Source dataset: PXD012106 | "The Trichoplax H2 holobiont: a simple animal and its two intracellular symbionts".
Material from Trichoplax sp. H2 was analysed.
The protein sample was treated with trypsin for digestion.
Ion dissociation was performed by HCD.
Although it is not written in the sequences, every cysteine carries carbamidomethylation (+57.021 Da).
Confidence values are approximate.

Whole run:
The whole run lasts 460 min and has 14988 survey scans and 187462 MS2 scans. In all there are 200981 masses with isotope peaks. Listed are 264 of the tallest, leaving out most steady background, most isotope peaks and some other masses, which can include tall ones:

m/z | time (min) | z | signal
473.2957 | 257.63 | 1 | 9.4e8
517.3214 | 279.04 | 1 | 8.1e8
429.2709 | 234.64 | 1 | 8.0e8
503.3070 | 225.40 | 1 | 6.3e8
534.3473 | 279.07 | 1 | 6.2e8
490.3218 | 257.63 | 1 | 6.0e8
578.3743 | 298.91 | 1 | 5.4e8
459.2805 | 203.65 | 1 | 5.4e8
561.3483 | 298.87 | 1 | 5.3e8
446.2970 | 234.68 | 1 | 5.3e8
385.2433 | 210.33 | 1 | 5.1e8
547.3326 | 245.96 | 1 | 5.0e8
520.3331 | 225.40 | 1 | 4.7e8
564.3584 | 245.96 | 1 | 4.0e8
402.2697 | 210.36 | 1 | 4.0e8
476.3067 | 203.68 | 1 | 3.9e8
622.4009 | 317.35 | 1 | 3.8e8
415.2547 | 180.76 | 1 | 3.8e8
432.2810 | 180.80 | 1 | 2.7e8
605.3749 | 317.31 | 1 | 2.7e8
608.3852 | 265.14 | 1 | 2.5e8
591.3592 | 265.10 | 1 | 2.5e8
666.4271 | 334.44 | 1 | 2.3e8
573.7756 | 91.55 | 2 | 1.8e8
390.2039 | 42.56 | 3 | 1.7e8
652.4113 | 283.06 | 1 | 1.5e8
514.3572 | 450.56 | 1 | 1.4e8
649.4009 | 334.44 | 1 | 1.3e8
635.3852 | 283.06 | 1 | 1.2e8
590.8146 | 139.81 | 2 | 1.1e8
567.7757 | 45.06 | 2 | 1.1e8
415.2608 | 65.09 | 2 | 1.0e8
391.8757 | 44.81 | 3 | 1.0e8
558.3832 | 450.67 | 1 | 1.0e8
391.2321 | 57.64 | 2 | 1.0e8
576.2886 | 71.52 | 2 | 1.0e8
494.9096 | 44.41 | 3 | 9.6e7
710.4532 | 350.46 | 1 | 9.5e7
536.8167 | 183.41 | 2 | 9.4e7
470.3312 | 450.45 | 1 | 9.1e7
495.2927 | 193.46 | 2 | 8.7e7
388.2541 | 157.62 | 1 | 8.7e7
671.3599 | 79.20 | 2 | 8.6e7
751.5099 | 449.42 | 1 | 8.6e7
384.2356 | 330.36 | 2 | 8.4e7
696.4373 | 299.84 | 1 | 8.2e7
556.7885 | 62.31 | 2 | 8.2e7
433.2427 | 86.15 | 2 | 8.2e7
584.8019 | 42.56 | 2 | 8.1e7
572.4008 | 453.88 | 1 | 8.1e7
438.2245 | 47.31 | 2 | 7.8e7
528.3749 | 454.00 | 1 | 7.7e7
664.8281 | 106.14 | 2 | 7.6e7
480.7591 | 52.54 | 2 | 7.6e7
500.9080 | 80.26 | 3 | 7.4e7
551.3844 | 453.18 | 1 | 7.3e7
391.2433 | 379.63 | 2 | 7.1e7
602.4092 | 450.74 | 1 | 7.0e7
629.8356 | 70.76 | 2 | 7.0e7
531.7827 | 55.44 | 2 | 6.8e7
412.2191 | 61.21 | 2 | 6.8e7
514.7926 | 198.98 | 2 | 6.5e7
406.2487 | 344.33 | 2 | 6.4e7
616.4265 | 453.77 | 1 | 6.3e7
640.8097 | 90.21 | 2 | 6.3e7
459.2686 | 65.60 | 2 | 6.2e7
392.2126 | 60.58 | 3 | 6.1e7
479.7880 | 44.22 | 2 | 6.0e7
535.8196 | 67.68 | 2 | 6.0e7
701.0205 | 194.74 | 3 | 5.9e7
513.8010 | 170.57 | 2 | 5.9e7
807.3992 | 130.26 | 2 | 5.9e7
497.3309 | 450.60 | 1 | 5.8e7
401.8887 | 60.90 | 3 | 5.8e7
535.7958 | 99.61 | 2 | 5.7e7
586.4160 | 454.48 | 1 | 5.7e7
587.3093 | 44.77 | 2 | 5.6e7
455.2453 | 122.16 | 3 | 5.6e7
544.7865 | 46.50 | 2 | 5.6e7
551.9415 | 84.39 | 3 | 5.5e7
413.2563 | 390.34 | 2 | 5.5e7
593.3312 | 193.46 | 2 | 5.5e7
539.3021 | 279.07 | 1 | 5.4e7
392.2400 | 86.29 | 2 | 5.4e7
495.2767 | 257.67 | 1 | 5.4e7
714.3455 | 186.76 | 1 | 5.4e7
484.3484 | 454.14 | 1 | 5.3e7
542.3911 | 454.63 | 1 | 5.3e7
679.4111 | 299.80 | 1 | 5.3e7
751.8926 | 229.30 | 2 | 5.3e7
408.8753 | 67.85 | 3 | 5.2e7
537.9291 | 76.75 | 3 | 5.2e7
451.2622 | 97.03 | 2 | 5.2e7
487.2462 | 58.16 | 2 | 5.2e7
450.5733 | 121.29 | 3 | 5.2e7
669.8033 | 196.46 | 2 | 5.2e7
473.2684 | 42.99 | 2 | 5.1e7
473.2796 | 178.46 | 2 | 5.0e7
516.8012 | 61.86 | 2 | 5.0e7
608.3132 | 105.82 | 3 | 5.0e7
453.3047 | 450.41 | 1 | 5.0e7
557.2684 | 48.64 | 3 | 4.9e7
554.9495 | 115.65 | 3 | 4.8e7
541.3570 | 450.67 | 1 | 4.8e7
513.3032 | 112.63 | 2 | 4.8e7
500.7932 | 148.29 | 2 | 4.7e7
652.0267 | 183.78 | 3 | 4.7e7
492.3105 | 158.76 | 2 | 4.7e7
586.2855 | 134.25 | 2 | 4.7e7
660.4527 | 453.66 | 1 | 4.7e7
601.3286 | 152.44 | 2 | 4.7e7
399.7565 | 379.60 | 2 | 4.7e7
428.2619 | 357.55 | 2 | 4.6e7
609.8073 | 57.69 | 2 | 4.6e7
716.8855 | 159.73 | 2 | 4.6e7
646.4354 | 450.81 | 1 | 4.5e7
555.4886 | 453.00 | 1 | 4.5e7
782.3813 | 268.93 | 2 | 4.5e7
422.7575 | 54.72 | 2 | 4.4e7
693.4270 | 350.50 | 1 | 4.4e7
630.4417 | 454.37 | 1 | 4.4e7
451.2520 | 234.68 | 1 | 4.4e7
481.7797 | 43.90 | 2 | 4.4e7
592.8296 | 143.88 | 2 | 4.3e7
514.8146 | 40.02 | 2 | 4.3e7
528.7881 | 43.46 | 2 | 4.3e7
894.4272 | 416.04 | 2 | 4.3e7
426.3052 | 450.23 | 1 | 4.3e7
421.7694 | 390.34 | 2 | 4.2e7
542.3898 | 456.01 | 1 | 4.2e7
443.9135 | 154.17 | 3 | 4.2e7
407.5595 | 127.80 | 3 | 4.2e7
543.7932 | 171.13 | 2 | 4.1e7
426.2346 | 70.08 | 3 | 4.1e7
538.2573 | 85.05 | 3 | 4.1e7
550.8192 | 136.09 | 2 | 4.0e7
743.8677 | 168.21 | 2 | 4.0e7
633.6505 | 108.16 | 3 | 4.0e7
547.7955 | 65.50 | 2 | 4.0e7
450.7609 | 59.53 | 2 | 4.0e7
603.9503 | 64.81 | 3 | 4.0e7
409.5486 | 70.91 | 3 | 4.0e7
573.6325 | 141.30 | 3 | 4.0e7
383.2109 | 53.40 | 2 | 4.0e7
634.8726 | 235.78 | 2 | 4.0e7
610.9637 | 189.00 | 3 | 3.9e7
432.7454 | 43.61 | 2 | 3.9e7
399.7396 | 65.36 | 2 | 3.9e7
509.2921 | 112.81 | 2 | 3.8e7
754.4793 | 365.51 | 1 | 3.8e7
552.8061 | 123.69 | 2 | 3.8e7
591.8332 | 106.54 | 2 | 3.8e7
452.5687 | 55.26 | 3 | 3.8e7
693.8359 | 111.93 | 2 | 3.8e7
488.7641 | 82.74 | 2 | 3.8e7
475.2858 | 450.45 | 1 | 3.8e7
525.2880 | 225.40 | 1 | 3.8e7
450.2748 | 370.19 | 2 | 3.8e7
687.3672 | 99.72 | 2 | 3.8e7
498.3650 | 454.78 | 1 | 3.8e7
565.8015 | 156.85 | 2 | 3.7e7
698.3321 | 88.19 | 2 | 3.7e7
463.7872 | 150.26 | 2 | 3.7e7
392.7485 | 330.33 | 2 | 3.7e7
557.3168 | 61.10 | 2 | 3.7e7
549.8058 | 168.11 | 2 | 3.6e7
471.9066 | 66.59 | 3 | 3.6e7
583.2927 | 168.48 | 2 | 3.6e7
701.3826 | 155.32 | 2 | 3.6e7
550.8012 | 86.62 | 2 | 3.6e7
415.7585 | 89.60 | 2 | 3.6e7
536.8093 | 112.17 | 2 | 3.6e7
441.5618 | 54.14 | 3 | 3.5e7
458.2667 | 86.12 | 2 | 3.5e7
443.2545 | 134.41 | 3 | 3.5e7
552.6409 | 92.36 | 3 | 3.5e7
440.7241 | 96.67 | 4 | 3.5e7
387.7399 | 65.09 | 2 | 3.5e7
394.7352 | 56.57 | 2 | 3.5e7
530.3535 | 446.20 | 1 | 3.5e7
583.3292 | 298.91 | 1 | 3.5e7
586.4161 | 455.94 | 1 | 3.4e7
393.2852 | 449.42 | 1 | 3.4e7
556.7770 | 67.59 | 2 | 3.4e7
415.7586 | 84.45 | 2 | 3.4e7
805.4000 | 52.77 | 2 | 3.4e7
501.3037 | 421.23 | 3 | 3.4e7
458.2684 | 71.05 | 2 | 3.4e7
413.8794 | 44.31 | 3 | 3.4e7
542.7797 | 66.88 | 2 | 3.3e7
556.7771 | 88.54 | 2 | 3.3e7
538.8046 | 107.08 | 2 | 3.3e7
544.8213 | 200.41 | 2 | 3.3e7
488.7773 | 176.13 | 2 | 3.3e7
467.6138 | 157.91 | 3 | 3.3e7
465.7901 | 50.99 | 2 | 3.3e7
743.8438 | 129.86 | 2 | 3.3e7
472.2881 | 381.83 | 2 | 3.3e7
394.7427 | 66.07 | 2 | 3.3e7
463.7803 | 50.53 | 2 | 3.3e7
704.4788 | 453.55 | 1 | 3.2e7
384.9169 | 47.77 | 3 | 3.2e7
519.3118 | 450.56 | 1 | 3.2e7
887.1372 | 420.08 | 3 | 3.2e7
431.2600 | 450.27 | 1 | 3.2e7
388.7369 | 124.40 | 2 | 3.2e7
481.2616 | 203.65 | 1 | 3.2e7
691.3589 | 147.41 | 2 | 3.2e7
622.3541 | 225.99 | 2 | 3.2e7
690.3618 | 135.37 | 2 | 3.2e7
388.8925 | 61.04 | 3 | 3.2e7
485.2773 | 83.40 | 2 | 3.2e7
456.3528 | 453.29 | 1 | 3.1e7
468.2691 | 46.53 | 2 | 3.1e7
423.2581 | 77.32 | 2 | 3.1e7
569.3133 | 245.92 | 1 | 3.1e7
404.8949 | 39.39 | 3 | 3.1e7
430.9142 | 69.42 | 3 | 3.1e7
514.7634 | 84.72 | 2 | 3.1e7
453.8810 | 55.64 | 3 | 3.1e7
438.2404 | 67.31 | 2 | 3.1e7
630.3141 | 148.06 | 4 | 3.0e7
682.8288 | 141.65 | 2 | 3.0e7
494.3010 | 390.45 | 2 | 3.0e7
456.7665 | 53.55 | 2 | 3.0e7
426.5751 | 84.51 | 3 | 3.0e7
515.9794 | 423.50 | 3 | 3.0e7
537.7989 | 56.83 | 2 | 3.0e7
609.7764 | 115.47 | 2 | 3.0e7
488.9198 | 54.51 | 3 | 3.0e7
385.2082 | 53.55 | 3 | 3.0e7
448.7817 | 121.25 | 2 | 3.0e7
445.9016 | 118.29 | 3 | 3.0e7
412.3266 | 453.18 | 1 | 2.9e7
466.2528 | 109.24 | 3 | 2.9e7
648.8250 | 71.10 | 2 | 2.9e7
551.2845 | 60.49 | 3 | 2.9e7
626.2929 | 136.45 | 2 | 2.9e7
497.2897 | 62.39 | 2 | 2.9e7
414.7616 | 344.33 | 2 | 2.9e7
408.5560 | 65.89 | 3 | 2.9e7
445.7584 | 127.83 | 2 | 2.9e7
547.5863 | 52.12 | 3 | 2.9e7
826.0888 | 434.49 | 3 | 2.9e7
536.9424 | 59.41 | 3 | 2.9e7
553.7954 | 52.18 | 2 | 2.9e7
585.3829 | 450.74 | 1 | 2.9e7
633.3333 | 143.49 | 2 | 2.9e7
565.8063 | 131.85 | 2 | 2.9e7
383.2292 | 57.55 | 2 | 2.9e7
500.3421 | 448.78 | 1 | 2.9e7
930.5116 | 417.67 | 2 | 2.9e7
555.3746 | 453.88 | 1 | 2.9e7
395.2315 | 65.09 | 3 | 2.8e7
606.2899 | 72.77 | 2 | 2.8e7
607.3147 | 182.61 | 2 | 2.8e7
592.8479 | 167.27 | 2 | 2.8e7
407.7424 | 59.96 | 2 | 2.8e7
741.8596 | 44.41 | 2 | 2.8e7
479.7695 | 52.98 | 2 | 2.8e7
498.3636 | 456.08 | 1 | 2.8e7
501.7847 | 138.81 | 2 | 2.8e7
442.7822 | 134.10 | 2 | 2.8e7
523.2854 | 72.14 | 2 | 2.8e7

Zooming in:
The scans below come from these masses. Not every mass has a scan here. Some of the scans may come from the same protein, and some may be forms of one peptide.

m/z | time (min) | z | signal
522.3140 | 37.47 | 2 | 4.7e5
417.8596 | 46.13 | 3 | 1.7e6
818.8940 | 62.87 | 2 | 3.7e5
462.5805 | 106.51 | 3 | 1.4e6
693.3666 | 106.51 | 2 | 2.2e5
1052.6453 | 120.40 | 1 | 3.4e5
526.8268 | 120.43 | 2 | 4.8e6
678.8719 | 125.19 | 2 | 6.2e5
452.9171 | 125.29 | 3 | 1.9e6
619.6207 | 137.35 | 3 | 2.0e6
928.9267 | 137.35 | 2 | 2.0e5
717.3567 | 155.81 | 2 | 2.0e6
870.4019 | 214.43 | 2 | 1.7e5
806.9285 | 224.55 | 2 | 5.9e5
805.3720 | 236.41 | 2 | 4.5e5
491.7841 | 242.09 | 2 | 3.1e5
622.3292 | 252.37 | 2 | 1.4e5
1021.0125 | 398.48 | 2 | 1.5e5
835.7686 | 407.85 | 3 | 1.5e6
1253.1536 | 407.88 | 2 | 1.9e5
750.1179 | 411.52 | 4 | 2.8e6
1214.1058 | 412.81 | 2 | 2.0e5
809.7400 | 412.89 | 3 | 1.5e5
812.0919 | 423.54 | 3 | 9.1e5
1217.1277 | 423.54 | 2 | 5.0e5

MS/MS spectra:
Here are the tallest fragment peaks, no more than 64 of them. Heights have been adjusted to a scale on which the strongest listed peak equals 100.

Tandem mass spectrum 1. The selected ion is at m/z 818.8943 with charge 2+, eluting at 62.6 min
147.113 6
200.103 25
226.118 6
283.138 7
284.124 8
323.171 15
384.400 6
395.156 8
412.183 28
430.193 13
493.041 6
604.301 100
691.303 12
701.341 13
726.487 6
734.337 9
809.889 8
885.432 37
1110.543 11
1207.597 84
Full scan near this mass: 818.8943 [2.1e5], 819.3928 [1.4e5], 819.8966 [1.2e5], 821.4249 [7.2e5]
Fragment matches: 147.113 y1, 701.341 y6, 885.432 y8, 1110.543 y10, 1207.597 y11, 200.103 b2, 430.193 b4, 283.138 b3-18, 284.124 b3-17, 412.183 b4-18, 809.889 p-18^2, 226.118 int. PQ, 323.171 int. PPQ
Candidate sequences:
- QATEPPQPSPQAEEK (near certain, 99%)

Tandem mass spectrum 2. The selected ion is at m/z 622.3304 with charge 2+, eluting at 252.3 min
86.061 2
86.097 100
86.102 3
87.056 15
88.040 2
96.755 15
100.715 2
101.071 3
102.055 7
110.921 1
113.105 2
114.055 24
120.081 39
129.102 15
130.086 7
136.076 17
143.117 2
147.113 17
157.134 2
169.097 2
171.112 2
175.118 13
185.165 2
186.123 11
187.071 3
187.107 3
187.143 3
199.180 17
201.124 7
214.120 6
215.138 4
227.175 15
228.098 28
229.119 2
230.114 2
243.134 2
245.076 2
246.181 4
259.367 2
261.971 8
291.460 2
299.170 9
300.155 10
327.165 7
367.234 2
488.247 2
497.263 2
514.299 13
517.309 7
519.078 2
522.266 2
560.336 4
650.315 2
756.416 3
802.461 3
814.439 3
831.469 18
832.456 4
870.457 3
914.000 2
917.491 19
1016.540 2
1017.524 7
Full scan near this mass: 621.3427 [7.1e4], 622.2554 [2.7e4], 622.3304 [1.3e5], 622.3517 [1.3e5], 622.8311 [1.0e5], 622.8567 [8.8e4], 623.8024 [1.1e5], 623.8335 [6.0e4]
Fragment matches: 147.113 y1, 246.181 y2, 560.336 y5, 802.461 y7, 917.491 y8, 114.055 b1, 228.098 b2, 327.165 b3, 129.102 y1-18, 130.086 y1-17, 86.061 a1, 299.170 a3, 186.123 int. NV-28, 187.143 int. LT-28, 214.120 int. NV, 215.138 int. LT, 243.134 int. EL, 245.076 int. DE, 86.097 immonium L/I, 87.056 immonium N, 88.040 immonium D, 102.055 immonium E
Candidate sequences:
- (ac)-ANVDELTNVVK (near certain, 99%)

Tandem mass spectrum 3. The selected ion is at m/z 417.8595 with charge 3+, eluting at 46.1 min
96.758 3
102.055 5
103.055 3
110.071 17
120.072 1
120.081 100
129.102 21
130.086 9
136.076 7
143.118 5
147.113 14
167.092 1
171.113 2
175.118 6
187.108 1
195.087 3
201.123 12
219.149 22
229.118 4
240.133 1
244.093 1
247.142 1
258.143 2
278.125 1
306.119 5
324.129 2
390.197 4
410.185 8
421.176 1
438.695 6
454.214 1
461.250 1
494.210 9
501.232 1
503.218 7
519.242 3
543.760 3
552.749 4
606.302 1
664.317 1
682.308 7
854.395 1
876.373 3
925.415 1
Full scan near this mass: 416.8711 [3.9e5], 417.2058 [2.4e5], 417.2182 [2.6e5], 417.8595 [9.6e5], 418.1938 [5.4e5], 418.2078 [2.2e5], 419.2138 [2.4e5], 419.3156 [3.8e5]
Fragment matches: 147.113 y1, 390.197 y3, 519.242 y4, 682.308 y5, 410.185 y6^2, 876.373 y7, 438.695 y7^2, 503.218 y8^2, 552.749 y9^2, 247.142 b2, 129.102 y1-18, 130.086 y1-17, 258.143 y2-18, 501.232 y4-18, 494.210 y8-18^2, 219.149 a2, 167.092 int. GH-28, 195.087 int. GH, 201.123 int. VE-28, 229.118 int. VE, 244.093 int. EN, 306.119 int. EGH-18, 324.129 int. EGH, 102.055 immonium E, 110.071 immonium H, 120.081 immonium F, 136.076 immonium Y
Candidate sequences:
- FVEGHYENEK (near certain, 99%)

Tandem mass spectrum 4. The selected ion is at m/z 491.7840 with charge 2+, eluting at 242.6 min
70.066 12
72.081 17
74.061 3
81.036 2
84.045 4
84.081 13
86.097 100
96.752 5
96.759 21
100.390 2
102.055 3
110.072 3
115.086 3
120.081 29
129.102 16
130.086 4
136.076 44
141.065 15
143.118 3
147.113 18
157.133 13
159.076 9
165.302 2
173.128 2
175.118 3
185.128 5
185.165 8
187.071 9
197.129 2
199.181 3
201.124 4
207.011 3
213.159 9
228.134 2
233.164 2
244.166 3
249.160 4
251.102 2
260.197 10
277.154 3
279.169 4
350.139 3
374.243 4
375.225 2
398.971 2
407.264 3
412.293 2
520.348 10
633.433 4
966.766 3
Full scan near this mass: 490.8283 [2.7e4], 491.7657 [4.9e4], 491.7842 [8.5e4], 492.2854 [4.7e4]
Fragment matches: 147.113 y1, 260.197 y2, 407.264 y3, 520.348 y4, 633.433 y5, 187.071 b2, 129.102 y1-18, 130.086 y1-17, 159.076 a2, 249.160 int. YL-28, 277.154 int. YL, 374.243 int. LIF, 84.081 immonium K-17, 86.097 immonium L/I, 120.081 immonium F, 136.076 immonium Y
Candidate sequences:
- ADYLIFIK (near certain, 99%)

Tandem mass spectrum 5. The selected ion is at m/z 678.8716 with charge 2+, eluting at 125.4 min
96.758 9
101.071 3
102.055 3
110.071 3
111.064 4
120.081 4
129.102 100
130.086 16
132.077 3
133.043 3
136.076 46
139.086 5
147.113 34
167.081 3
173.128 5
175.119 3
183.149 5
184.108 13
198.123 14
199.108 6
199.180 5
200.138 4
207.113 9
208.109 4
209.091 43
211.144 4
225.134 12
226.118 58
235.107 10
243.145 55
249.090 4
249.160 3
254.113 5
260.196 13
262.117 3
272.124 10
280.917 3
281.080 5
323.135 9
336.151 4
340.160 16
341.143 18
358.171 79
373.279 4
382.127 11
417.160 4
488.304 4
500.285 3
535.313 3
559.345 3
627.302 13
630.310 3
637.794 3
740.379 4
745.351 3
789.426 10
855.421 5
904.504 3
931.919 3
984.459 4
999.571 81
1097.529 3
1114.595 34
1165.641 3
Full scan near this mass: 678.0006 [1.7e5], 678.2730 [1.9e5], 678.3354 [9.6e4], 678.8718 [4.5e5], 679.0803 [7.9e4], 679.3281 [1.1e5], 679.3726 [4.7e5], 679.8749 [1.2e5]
Fragment matches: 147.113 y1, 260.196 y2, 373.279 y3, 488.304 y4, 559.345 y5, 789.426 y7, 999.571 y9, 500.285 y9^2, 1114.595 y10, 243.145 b2, 358.171 b3, 984.459 b9, 1097.529 b10, 129.102 y1-18, 130.086 y1-17, 225.134 b2-18, 226.118 b2-17, 340.160 b3-18, 341.143 b3-17, 183.149 int. PI-28, 211.144 int. PI, 417.160 int. TEAD, 102.055 immonium E
Candidate sequences:
- NKDPITEADIIK (near certain, 99%)

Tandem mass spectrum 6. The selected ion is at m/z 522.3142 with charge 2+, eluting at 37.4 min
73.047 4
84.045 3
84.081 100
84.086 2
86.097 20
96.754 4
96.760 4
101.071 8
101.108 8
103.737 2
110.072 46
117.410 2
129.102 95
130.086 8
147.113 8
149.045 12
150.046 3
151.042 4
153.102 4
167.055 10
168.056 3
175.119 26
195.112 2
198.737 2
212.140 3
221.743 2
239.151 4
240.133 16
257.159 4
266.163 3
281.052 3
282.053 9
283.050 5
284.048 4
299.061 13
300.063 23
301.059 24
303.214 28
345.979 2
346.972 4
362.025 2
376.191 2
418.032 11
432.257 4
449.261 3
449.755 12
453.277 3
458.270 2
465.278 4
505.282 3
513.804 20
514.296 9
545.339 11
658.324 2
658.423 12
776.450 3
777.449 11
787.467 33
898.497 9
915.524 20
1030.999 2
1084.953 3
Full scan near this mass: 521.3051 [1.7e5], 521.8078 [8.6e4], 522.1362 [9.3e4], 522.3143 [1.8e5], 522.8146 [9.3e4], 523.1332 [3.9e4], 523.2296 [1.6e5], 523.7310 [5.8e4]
Fragment matches: 175.119 y1, 303.214 y2, 432.257 y3, 545.339 y4, 658.423 y5, 787.467 y6, 915.524 y7, 458.270 y7^2, 257.159 b2, 898.497 y7-17, 449.261 y7-18^2, 449.755 y7-17^2, 239.151 b2-18, 240.133 b2-17, 101.108 a1, 513.804 p-17^2, 84.045 immonium E-18, 84.081 immonium K-17, 86.097 immonium L/I, 101.071 immonium Q
Candidate sequences:
- KQEILEKR (near certain, 99%)

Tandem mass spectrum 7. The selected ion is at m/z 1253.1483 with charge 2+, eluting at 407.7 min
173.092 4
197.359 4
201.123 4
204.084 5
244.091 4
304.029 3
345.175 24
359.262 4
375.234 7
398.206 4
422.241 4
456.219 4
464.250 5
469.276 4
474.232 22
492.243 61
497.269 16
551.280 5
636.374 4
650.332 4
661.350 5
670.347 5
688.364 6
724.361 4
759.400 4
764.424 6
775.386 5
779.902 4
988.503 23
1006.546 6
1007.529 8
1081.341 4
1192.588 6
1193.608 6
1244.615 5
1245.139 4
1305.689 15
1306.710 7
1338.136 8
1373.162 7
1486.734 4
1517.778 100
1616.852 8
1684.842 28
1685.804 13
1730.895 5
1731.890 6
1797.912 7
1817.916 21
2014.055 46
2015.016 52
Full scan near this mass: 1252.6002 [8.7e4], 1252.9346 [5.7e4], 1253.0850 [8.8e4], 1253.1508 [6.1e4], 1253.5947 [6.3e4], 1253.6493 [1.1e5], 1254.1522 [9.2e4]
Fragment matches: 375.234 y3, 764.424 y6, 1006.546 y8, 1305.689 y11, 1517.778 y13, 759.400 y13^2, 1616.852 y14, 1730.895 y15, 1817.916 y16, 2014.055 y18, 1007.529 y18^2, 345.175 b3, 492.243 b4, 688.364 b6, 775.386 b7, 988.503 b9, 1193.608 y21-18^2, 474.232 b4-18, 670.347 b6-18, 464.250 a4, 1244.615 p-17^2, 201.123 int. LS, 497.269 int. PVSNV, 1731.890 y15 iso1
Candidate sequences:
- TDKFPVSNVPDLGEIEFIELSR (very likely, 90%)

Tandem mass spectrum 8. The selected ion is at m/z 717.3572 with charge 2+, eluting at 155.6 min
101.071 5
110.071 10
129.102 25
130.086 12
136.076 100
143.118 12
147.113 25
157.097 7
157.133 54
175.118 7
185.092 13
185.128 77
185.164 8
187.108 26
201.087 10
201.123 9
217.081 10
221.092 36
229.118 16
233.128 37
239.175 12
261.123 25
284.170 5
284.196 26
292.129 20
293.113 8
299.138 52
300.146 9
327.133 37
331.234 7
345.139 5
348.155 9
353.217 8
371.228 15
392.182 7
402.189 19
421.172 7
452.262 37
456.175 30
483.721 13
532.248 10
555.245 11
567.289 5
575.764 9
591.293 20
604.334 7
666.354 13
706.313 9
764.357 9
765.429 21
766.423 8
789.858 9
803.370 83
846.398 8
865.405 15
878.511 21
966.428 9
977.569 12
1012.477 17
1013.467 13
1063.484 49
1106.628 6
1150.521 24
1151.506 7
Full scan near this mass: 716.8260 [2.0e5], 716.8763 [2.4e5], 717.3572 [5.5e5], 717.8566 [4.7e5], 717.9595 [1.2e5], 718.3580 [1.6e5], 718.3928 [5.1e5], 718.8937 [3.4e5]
Fragment matches: 147.113 y1, 591.293 y5, 706.313 y6, 803.370 y7, 402.189 y7^2, 966.428 y8, 483.721 y8^2, 1063.484 y9, 532.248 y9^2, 1150.521 y10, 575.764 y10^2, 185.128 b2, 284.196 b3, 371.228 b4, 129.102 y1-18, 130.086 y1-17, 353.217 b4-18, 157.133 a2, 157.097 int. SP-28, 185.092 int. SP, 187.108 int. VS, 233.128 int. PY-28, 261.123 int. PY, 348.155 int. SPY, 136.076 immonium Y
Candidate sequences:
- ALVSPYPN(deam)GCNIK (near certain, 98%)

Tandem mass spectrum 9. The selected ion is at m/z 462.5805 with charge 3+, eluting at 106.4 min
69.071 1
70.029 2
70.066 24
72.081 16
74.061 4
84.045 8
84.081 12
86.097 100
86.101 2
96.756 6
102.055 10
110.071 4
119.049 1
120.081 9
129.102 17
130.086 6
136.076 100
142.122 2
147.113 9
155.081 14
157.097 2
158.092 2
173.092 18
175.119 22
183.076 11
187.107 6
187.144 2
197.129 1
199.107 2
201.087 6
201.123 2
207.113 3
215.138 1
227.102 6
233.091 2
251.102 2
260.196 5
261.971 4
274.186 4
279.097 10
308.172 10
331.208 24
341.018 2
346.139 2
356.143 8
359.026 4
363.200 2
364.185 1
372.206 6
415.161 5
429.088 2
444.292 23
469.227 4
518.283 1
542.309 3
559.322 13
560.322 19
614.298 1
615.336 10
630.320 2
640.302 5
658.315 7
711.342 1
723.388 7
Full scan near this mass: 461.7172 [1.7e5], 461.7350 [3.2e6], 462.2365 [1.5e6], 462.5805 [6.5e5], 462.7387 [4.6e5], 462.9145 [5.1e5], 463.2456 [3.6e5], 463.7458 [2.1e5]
Fragment matches: 147.113 y1, 74.061 y1^2, 260.196 y2, 518.283 y4, 615.336 y5, 308.172 y5^2, 658.315 b6, 129.102 y1-18, 130.086 y1-17, 640.302 b6-18, 201.123 a2, 630.320 a6, 356.143 int. PEE, 469.227 int. LPEE, 70.066 immonium P, 84.045 immonium E-18, 84.081 immonium K-17, 86.097 immonium L/I, 102.055 immonium E
Candidate sequences:
- LDRDGTLPEELK (very likely, 90%)

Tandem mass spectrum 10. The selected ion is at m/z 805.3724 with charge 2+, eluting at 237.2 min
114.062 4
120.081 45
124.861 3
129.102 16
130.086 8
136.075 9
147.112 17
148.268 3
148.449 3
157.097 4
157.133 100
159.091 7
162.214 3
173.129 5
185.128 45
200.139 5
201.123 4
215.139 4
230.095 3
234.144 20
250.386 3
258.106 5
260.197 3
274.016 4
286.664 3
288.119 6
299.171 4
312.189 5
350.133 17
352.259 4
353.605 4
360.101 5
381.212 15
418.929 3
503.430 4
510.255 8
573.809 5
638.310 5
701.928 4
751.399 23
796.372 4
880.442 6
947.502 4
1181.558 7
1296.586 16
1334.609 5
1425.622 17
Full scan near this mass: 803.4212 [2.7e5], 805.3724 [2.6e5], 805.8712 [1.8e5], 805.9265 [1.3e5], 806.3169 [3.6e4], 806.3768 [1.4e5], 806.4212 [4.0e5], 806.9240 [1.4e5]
Fragment matches: 147.112 y1, 234.144 y2, 381.212 y3, 510.255 y4, 638.310 y5, 751.399 y6, 880.442 y7, 1181.558 y9, 1296.586 y10, 1425.622 y11, 185.128 b2, 129.102 y1-18, 130.086 y1-17, 157.133 a2, 796.372 p-18^2, 258.106 int. QE, 360.101 int. EDD, 120.081 immonium F, 159.091 immonium W
Candidate sequences:
- AIEDDWELQEFSK (near certain, 99%)

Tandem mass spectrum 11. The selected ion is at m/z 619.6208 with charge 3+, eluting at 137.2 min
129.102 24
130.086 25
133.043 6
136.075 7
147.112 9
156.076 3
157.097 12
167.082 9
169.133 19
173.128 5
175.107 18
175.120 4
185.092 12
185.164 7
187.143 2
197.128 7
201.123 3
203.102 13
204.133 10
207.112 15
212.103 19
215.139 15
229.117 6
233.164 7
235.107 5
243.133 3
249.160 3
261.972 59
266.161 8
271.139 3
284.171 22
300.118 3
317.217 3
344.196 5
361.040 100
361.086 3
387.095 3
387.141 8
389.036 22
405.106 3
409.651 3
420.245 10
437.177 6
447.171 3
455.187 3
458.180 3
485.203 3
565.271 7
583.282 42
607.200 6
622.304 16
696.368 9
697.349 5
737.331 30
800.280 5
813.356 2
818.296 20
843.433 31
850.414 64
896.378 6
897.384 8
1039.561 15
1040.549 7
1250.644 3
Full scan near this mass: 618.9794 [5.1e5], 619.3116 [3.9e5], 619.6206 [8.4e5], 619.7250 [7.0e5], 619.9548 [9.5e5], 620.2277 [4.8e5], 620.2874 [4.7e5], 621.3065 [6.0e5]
Fragment matches: 147.112 y1, 284.171 y2, 583.282 y5, 696.368 y6, 843.433 y7, 1039.561 y9, 1250.644 y11, 203.102 b2, 447.171 b4, 607.200 b5, 818.296 b7, 129.102 y1-18, 130.086 y1-17, 266.161 y2-18, 235.107 y4-17^2, 565.271 y5-18, 185.092 b2-18, 800.280 b7-18, 175.107 a2, 300.118 int. PSD, 344.196 int. PVF, 387.095 int. EDC-18, 405.106 int. EDC, 437.177 int. PSDH, 133.043 immonium C(cam)
Candidate sequences:
- TTEDCPNPVFLPSDHK (near certain, 99%)

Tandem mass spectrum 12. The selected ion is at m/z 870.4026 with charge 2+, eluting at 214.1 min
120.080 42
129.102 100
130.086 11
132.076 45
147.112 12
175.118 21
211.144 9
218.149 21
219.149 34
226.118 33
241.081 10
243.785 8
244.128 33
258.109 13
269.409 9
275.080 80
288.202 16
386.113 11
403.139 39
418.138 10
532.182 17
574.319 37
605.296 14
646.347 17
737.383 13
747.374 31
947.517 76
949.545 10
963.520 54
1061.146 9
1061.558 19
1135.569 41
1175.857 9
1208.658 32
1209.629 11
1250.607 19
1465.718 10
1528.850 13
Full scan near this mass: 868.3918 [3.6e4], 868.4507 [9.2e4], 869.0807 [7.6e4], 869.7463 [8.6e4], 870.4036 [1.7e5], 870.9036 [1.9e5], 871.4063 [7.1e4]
Fragment matches: 147.112 y1, 218.149 y2, 574.319 y5, 737.383 y6, 947.517 y8, 1061.558 y9, 1465.718 y12, 275.080 b2, 403.139 b3, 532.182 b4, 129.102 y1-18, 130.086 y1-17, 386.113 b3-17, 418.138 int. CQE, 120.080 immonium F
Candidate sequences:
- NCQEFNPLYNELAK (near certain, 99%)

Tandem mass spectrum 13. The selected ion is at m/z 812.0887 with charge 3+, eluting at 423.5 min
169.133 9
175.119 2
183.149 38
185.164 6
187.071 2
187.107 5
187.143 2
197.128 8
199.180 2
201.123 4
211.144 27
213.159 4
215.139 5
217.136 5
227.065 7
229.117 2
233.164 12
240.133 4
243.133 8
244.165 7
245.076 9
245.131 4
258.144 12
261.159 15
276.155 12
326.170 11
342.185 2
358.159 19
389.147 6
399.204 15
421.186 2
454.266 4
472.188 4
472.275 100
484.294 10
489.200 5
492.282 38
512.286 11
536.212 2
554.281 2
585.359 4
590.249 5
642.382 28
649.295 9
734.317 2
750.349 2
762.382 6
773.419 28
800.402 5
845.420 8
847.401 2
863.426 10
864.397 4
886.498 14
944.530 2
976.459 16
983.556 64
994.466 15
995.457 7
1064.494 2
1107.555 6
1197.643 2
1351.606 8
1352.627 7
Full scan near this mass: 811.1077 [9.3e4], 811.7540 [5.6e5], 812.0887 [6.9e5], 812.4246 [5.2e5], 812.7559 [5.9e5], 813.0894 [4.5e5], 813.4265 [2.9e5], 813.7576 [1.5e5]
Fragment matches: 276.155 y2, 472.275 y4, 585.359 y5, 642.382 y6, 773.419 y7, 886.498 y8, 983.556 y9, 492.282 y9^2, 1197.643 y11, 261.159 b2, 649.295 b5, 762.382 b6, 863.426 b7, 994.466 b8, 1107.555 b9, 258.144 y2-18, 454.266 y4-18, 845.420 b7-18, 976.459 b8-18, 233.164 a2, 169.133 int. VP-28, 183.149 int. PL-28, 187.143 int. LT-28, 197.128 int. VP, 201.123 int. DL-28, 211.144 int. PL, 215.139 int. LT, 217.136 int. ML-28, 227.065 int. ED-18, 229.117 int. DL, 243.133 int. LE, 245.076 int. ED, 245.131 int. ML, 326.170 int. PVE, 342.185 int. PLM, 358.159 int. LED, 389.147 int. ICD, 399.204 int. PLMG, 421.186 int. FIC, 489.200 int. MLED, 512.286 int. PLMGI, 536.212 int. FICD
Candidate sequences:
- LFICDLTMLEDVPLMGIPVEK isolated at M+1 (near certain, 99%)

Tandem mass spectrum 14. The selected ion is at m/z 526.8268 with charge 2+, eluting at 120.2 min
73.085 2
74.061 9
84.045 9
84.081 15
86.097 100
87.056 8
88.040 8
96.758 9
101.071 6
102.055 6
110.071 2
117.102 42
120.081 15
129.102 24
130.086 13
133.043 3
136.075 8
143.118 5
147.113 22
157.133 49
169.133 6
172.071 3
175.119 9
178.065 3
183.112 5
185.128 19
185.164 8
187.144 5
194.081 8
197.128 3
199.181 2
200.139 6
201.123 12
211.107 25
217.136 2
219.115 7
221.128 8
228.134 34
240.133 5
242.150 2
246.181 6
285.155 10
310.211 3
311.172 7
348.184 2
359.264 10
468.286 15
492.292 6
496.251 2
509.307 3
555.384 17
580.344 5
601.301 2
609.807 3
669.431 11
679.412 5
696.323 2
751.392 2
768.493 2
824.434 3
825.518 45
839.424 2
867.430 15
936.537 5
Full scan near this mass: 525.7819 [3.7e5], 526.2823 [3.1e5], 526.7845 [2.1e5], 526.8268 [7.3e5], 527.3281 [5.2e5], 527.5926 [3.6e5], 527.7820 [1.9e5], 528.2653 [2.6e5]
Fragment matches: 147.113 y1, 246.181 y2, 359.264 y3, 555.384 y5, 669.431 y6, 768.493 y7, 825.518 y8, 228.134 b2, 285.155 b3, 129.102 y1-18, 130.086 y1-17, 211.107 b2-17, 200.139 a2, 169.133 int. PV-28, 197.128 int. PV, 310.211 int. PVL, 311.172 int. VNP, 84.045 immonium Q-17, 84.081 immonium K-17, 86.097 immonium L/I, 87.056 immonium N, 101.071 immonium Q
Candidate sequences:
- VQGVNPVLVK (near certain, 99%)

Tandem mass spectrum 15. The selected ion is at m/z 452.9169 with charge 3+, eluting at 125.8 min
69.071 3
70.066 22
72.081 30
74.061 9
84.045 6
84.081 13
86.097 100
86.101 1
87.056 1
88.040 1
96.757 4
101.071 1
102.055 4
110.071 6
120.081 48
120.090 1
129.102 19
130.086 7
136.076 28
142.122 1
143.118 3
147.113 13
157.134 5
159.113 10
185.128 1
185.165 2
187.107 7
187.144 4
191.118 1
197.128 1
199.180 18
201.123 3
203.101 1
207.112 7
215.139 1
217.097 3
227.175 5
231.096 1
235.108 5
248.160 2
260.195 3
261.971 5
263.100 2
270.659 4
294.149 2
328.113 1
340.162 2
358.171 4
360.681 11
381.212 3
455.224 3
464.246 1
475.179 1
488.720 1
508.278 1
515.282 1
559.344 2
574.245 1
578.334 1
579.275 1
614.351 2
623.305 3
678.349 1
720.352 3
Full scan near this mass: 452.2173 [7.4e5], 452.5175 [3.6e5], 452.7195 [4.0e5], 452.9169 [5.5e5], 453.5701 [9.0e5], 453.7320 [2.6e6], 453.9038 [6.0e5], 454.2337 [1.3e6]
The same neutral mass as scan 5, in a different charge state and at about the same time. Recurring here: that scan's b3, y1, y2 and y5.
Fragment matches: 147.113 y1, 74.061 y1^2, 260.195 y2, 187.144 y3^2, 559.344 y5, 358.171 b3, 455.224 b4, 129.102 y1-18, 130.086 y1-17, 340.162 b3-18, 87.056 a1, 70.066 immonium P, 84.045 immonium E-18, 84.081 immonium K-17, 86.097 immonium L/I, 88.040 immonium D, 102.055 immonium E
Candidate sequences:
- NKDPITEADIIK (near certain, 99%)

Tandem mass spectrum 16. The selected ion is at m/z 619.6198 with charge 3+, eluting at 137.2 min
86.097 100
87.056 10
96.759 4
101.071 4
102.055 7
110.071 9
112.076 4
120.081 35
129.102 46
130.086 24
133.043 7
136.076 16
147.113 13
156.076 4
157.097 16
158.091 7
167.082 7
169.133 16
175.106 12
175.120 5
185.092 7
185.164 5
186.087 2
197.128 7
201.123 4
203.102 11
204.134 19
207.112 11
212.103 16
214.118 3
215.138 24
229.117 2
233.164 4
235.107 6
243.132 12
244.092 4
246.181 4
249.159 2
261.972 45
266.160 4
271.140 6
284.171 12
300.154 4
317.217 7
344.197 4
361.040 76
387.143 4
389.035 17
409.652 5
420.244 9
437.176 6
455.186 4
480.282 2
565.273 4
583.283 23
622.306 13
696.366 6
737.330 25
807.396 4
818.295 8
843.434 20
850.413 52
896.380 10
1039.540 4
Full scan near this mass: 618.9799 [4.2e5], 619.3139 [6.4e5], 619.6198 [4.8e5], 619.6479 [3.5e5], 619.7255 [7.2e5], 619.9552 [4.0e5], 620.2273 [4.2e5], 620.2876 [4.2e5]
The same precursor as scan 11 and at about the same time. Shared peaks include that scan's b2, b7, y1, y2, y5, y6 and y7.
Fragment matches: 147.113 y1, 284.171 y2, 583.283 y5, 696.366 y6, 843.434 y7, 203.102 b2, 818.295 b7, 129.102 y1-18, 130.086 y1-17, 266.160 y2-18, 235.107 y4-17^2, 565.273 y5-18, 185.092 b2-18, 175.106 a2, 344.197 int. PVF, 437.176 int. PSDH, 86.097 immonium L/I, 87.056 immonium N, 102.055 immonium E, 110.071 immonium H, 120.081 immonium F, 133.043 immonium C(cam)
Candidate sequences:
- TTEDCPNPVFLPSDHK (very likely, 90%)

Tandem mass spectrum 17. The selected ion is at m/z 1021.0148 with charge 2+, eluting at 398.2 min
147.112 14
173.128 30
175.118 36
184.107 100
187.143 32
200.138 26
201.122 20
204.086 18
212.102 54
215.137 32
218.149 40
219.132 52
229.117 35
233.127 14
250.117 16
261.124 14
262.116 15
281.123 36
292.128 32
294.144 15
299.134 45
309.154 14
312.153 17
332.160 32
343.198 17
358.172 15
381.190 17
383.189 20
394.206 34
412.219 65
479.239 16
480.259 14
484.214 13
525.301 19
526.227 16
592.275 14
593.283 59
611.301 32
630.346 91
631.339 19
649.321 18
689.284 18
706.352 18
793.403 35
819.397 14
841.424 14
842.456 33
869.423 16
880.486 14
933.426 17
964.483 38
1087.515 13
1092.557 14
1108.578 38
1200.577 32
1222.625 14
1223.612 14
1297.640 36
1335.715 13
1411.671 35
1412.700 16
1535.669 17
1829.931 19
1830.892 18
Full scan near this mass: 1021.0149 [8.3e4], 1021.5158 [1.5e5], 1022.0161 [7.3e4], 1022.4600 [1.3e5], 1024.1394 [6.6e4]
Fragment matches: 219.132 y2, 630.346 y6, 880.486 y8, 1108.578 y10, 1222.625 y11, 1335.715 y12, 1829.931 y16, 212.102 b2, 309.154 b3, 819.397 b7, 1411.671 b12, 706.352 b12^2, 201.122 y2-18, 292.128 b3-17, 526.227 b5-17, 689.284 b6-17, 184.107 a2, 281.123 int. PNS-18, 299.134 int. PNS, 332.160 int. PYA, 358.172 int. PPY, 412.219 int. IPNS, 479.239 int. PMHI, 592.275 int. PPYAY
Candidate sequences:
- NPPYAYLNPMHIPNSISI (very likely, 90%)

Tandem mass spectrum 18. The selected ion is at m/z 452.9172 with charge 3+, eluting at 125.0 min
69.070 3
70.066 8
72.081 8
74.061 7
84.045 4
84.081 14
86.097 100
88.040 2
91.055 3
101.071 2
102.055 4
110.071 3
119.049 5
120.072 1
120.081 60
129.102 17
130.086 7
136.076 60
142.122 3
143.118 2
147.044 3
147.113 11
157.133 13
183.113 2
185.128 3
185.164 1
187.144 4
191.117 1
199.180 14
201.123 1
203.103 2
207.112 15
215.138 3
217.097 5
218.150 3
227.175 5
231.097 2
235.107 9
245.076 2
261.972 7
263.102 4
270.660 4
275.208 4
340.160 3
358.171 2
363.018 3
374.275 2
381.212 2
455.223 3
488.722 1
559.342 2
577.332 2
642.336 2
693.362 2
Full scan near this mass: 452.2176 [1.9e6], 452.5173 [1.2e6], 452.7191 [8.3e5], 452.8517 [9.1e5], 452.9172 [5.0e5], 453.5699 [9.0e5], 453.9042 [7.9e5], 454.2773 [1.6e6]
Same precursor as scan 15. Shared peaks include scan 15's b3, b4, y1, y1^2, y3^2 and y5.
Fragment matches: 147.113 y1, 74.061 y1^2, 187.144 y3^2, 559.342 y5, 358.171 b3, 455.223 b4, 129.102 y1-18, 130.086 y1-17, 340.160 b3-18, 70.066 immonium P, 84.045 immonium E-18, 84.081 immonium K-17, 86.097 immonium L/I, 88.040 immonium D, 102.055 immonium E
Candidate sequences:
- NKDPITEADIIK (very likely, 90%)

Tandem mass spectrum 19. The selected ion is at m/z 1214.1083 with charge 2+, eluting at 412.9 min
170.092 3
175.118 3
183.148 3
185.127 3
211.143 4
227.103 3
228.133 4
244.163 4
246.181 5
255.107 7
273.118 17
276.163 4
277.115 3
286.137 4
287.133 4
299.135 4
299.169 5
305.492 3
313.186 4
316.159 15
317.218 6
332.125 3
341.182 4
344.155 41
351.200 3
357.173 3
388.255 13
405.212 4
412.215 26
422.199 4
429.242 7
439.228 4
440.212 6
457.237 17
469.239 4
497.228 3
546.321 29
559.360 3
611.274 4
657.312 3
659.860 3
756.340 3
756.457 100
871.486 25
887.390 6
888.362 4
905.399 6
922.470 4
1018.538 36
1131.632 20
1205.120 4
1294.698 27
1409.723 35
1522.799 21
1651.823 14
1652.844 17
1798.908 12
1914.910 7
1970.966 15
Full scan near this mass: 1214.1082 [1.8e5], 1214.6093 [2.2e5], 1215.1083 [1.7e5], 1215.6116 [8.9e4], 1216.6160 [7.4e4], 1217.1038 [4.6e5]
Fragment matches: 246.181 y2, 317.218 y3, 388.255 y4, 546.321 y6, 756.457 y8, 871.486 y9, 1018.538 y10, 1131.632 y11, 1294.698 y12, 1409.723 y13, 1522.799 y14, 1651.823 y15, 1798.908 y16, 1970.966 y18, 273.118 b3, 344.155 b4, 457.237 b5, 905.399 b9, 255.107 b3-18, 439.228 b5-18, 440.212 b5-17, 497.228 b6-17, 611.274 b7-18, 887.390 b9-18, 888.362 b9-17, 316.159 a4, 429.242 a5, 183.148 int. PI-28, 185.127 int. AL, 211.143 int. PI, 277.115 int. FE, 286.137 int. LGD, 287.133 int. TNA, 299.169 int. NAL, 357.173 int. ALGD
Candidate sequences:
- GTNALGDFEIDYIFDPIGTAAVK (near certain, 99%)

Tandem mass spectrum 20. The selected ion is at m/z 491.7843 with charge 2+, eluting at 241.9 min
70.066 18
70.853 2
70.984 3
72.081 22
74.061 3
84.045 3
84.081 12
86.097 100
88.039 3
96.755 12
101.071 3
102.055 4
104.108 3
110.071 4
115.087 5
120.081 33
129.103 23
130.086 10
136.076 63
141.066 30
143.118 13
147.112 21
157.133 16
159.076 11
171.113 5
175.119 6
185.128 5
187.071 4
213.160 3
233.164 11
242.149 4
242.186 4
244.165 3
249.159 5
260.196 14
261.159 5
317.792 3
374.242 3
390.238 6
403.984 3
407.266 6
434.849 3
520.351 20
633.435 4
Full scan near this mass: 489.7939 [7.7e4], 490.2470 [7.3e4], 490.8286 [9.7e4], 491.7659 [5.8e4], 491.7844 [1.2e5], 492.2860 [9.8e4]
Same precursor as scan 4. Shared peaks include scan 4's b2, y1, y2, y3, y4 and y5.
Fragment matches: 147.112 y1, 260.196 y2, 407.266 y3, 520.351 y4, 633.435 y5, 187.071 b2, 129.103 y1-18, 130.086 y1-17, 242.186 y2-18, 390.238 y3-17, 159.076 a2, 233.164 int. IF-28, 261.159 int. IF, 374.242 int. LIF, 84.081 immonium K-17, 86.097 immonium L/I, 88.039 immonium D, 120.081 immonium F, 136.076 immonium Y
Candidate sequences:
- ADYLIFIK (near certain, 99%)

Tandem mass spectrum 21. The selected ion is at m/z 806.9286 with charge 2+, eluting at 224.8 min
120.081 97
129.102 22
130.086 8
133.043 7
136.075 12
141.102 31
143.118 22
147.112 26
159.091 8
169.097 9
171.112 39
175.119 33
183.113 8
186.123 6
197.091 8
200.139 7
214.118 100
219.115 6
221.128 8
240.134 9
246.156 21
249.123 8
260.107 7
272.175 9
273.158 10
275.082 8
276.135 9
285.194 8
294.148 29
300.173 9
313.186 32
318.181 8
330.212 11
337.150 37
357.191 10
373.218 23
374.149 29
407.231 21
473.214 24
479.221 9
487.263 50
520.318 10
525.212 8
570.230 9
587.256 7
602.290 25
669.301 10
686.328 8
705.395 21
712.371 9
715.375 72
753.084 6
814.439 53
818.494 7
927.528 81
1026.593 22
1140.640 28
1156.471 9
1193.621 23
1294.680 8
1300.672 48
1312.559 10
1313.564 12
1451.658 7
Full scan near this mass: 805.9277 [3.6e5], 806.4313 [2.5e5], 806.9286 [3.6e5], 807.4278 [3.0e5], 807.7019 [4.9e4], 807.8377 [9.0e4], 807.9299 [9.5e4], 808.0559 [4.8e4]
Fragment matches: 175.119 y1, 373.218 y3, 487.263 y4, 602.290 y5, 715.375 y6, 814.439 y7, 927.528 y8, 1026.593 y9, 1140.640 y10, 1300.672 y11, 214.118 b2, 313.186 b3, 473.214 b4, 587.256 b5, 686.328 b6, 197.091 b2-17, 570.230 b5-17, 669.301 b6-17, 186.123 a2, 285.194 a3, 260.107 int. VC, 275.082 int. CN, 374.149 int. NVC, 133.043 immonium C(cam)
Candidate sequences:
- VNVCNVLVLDNPTR (near certain, 99%)

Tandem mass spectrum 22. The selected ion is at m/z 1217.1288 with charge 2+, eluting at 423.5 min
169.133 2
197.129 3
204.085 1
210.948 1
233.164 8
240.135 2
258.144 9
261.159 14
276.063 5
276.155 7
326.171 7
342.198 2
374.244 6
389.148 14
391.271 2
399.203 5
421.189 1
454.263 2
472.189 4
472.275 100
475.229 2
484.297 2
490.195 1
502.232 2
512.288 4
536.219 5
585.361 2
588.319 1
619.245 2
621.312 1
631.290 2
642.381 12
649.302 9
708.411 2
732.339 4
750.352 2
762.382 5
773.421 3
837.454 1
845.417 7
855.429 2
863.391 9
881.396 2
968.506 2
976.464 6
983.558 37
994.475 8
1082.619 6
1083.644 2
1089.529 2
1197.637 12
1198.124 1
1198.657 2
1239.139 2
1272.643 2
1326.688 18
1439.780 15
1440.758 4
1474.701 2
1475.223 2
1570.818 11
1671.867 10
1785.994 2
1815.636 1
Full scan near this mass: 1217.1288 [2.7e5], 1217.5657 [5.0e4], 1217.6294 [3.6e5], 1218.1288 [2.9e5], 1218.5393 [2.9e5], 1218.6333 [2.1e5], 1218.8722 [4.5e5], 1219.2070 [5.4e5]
Fragment matches: 276.155 y2, 472.275 y4, 585.361 y5, 642.381 y6, 773.421 y7, 983.558 y9, 1082.619 y10, 1197.637 y11, 1326.688 y12, 1439.780 y13, 1570.818 y14, 1671.867 y15, 261.159 b2, 374.244 b3, 649.302 b5, 762.382 b6, 994.475 b8, 258.144 y2-18, 454.263 y4-18, 631.290 b5-18, 845.417 b7-18, 976.464 b8-18, 233.164 a2, 169.133 int. VP-28, 197.129 int. VP, 276.063 int. CD, 326.171 int. PVE, 389.148 int. ICD, 399.203 int. PLMG, 421.189 int. FIC, 490.195 int. CDLT, 502.232 int. ICDL, 512.288 int. PLMGI, 536.219 int. FICD
Candidate sequences:
- LFICDLTMLEDVPLMGIPVEK (near certain, 99%)

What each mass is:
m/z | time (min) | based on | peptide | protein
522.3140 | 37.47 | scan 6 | KQEILEKR | Lipoxygenase domain-containing protein (B3RT70)
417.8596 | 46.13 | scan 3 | FVEGHYENEK | Lipoxygenase domain-containing protein (B3RT70)
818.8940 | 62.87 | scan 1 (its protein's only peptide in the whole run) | QATEPPQPSPQAEEK | Uncharacterized protein (B3S8M8) (rests on one peptide)
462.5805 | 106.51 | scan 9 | LDRDGTLPEELK | Lipoxygenase domain-containing protein (B3RT70)
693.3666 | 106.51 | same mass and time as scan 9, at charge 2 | LDRDGTLPEELK | Lipoxygenase domain-containing protein (B3RT70)
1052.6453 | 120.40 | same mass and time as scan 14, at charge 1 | VQGVNPVLVK | Lipoxygenase domain-containing protein (B3RT70)
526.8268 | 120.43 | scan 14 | VQGVNPVLVK | Lipoxygenase domain-containing protein (B3RT70)
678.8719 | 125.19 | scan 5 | NKDPITEADIIK | Lipoxygenase domain-containing protein (B3RT70)
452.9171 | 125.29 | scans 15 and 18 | NKDPITEADIIK | Lipoxygenase domain-containing protein (B3RT70)
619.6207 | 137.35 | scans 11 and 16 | TTEDCPNPVFLPSDHK | Lipoxygenase domain-containing protein (B3RT70)
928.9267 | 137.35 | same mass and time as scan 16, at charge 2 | TTEDCPNPVFLPSDHK | Lipoxygenase domain-containing protein (B3RT70)
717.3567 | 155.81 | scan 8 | ALVSPYPN(deam)GCNIK | Lipoxygenase domain-containing protein (B3RT70)
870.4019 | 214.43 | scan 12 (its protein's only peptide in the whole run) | NCQEFNPLYNELAK | Thioredoxin domain-containing protein (B3RU42) (rests on one peptide)
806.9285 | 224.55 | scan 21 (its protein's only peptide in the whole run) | VNVCNVLVLDNPTR | Uncharacterized protein (B3S4Y0) (rests on one peptide)
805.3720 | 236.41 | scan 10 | AIEDDWELQEFSK | Lipoxygenase domain-containing protein (B3RT70)
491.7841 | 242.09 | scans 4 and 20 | ADYLIFIK | Lipoxygenase domain-containing protein (B3RT70)
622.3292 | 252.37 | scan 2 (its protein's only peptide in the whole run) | (ac)-ANVDELTNVVK | Centrosomal protein 20 (B3RHZ0) (rests on one peptide)
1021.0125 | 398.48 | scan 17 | NPPYAYLNPMHIPNSISI | Lipoxygenase domain-containing protein (B3RT70)
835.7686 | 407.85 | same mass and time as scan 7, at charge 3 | TDKFPVSNVPDLGEIEFIELSR | Lipoxygenase domain-containing protein (B3RT70)
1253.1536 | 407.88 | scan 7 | TDKFPVSNVPDLGEIEFIELSR | Lipoxygenase domain-containing protein (B3RT70)
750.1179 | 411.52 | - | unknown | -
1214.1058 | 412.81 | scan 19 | GTNALGDFEIDYIFDPIGTAAVK | Lipoxygenase domain-containing protein (B3RT70)
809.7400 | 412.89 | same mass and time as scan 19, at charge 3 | GTNALGDFEIDYIFDPIGTAAVK | Lipoxygenase domain-containing protein (B3RT70)
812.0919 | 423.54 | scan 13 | LFICDLTMLEDVPLMGIPVEK isolated at M+1 | Lipoxygenase domain-containing protein (B3RT70)
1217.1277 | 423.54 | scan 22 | LFICDLTMLEDVPLMGIPVEK | Lipoxygenase domain-containing protein (B3RT70)

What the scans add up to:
- Scans 3, 4, 5, 6, 7, 8, 9, 10, 11, 13, 14, 15, 16, 17, 18, 19, 20 and 22: 13 peptides of Lipoxygenase domain-containing protein (TRIADDRAFT_50085, B3RT70, Trichoplax adhaerens). These scans cover residues 3-10, 53-74, 136-143, 218-227, 261-281, 309-324, 425-436, 469-504, 561-572, 594-616 and 637-654 of its 654 residues.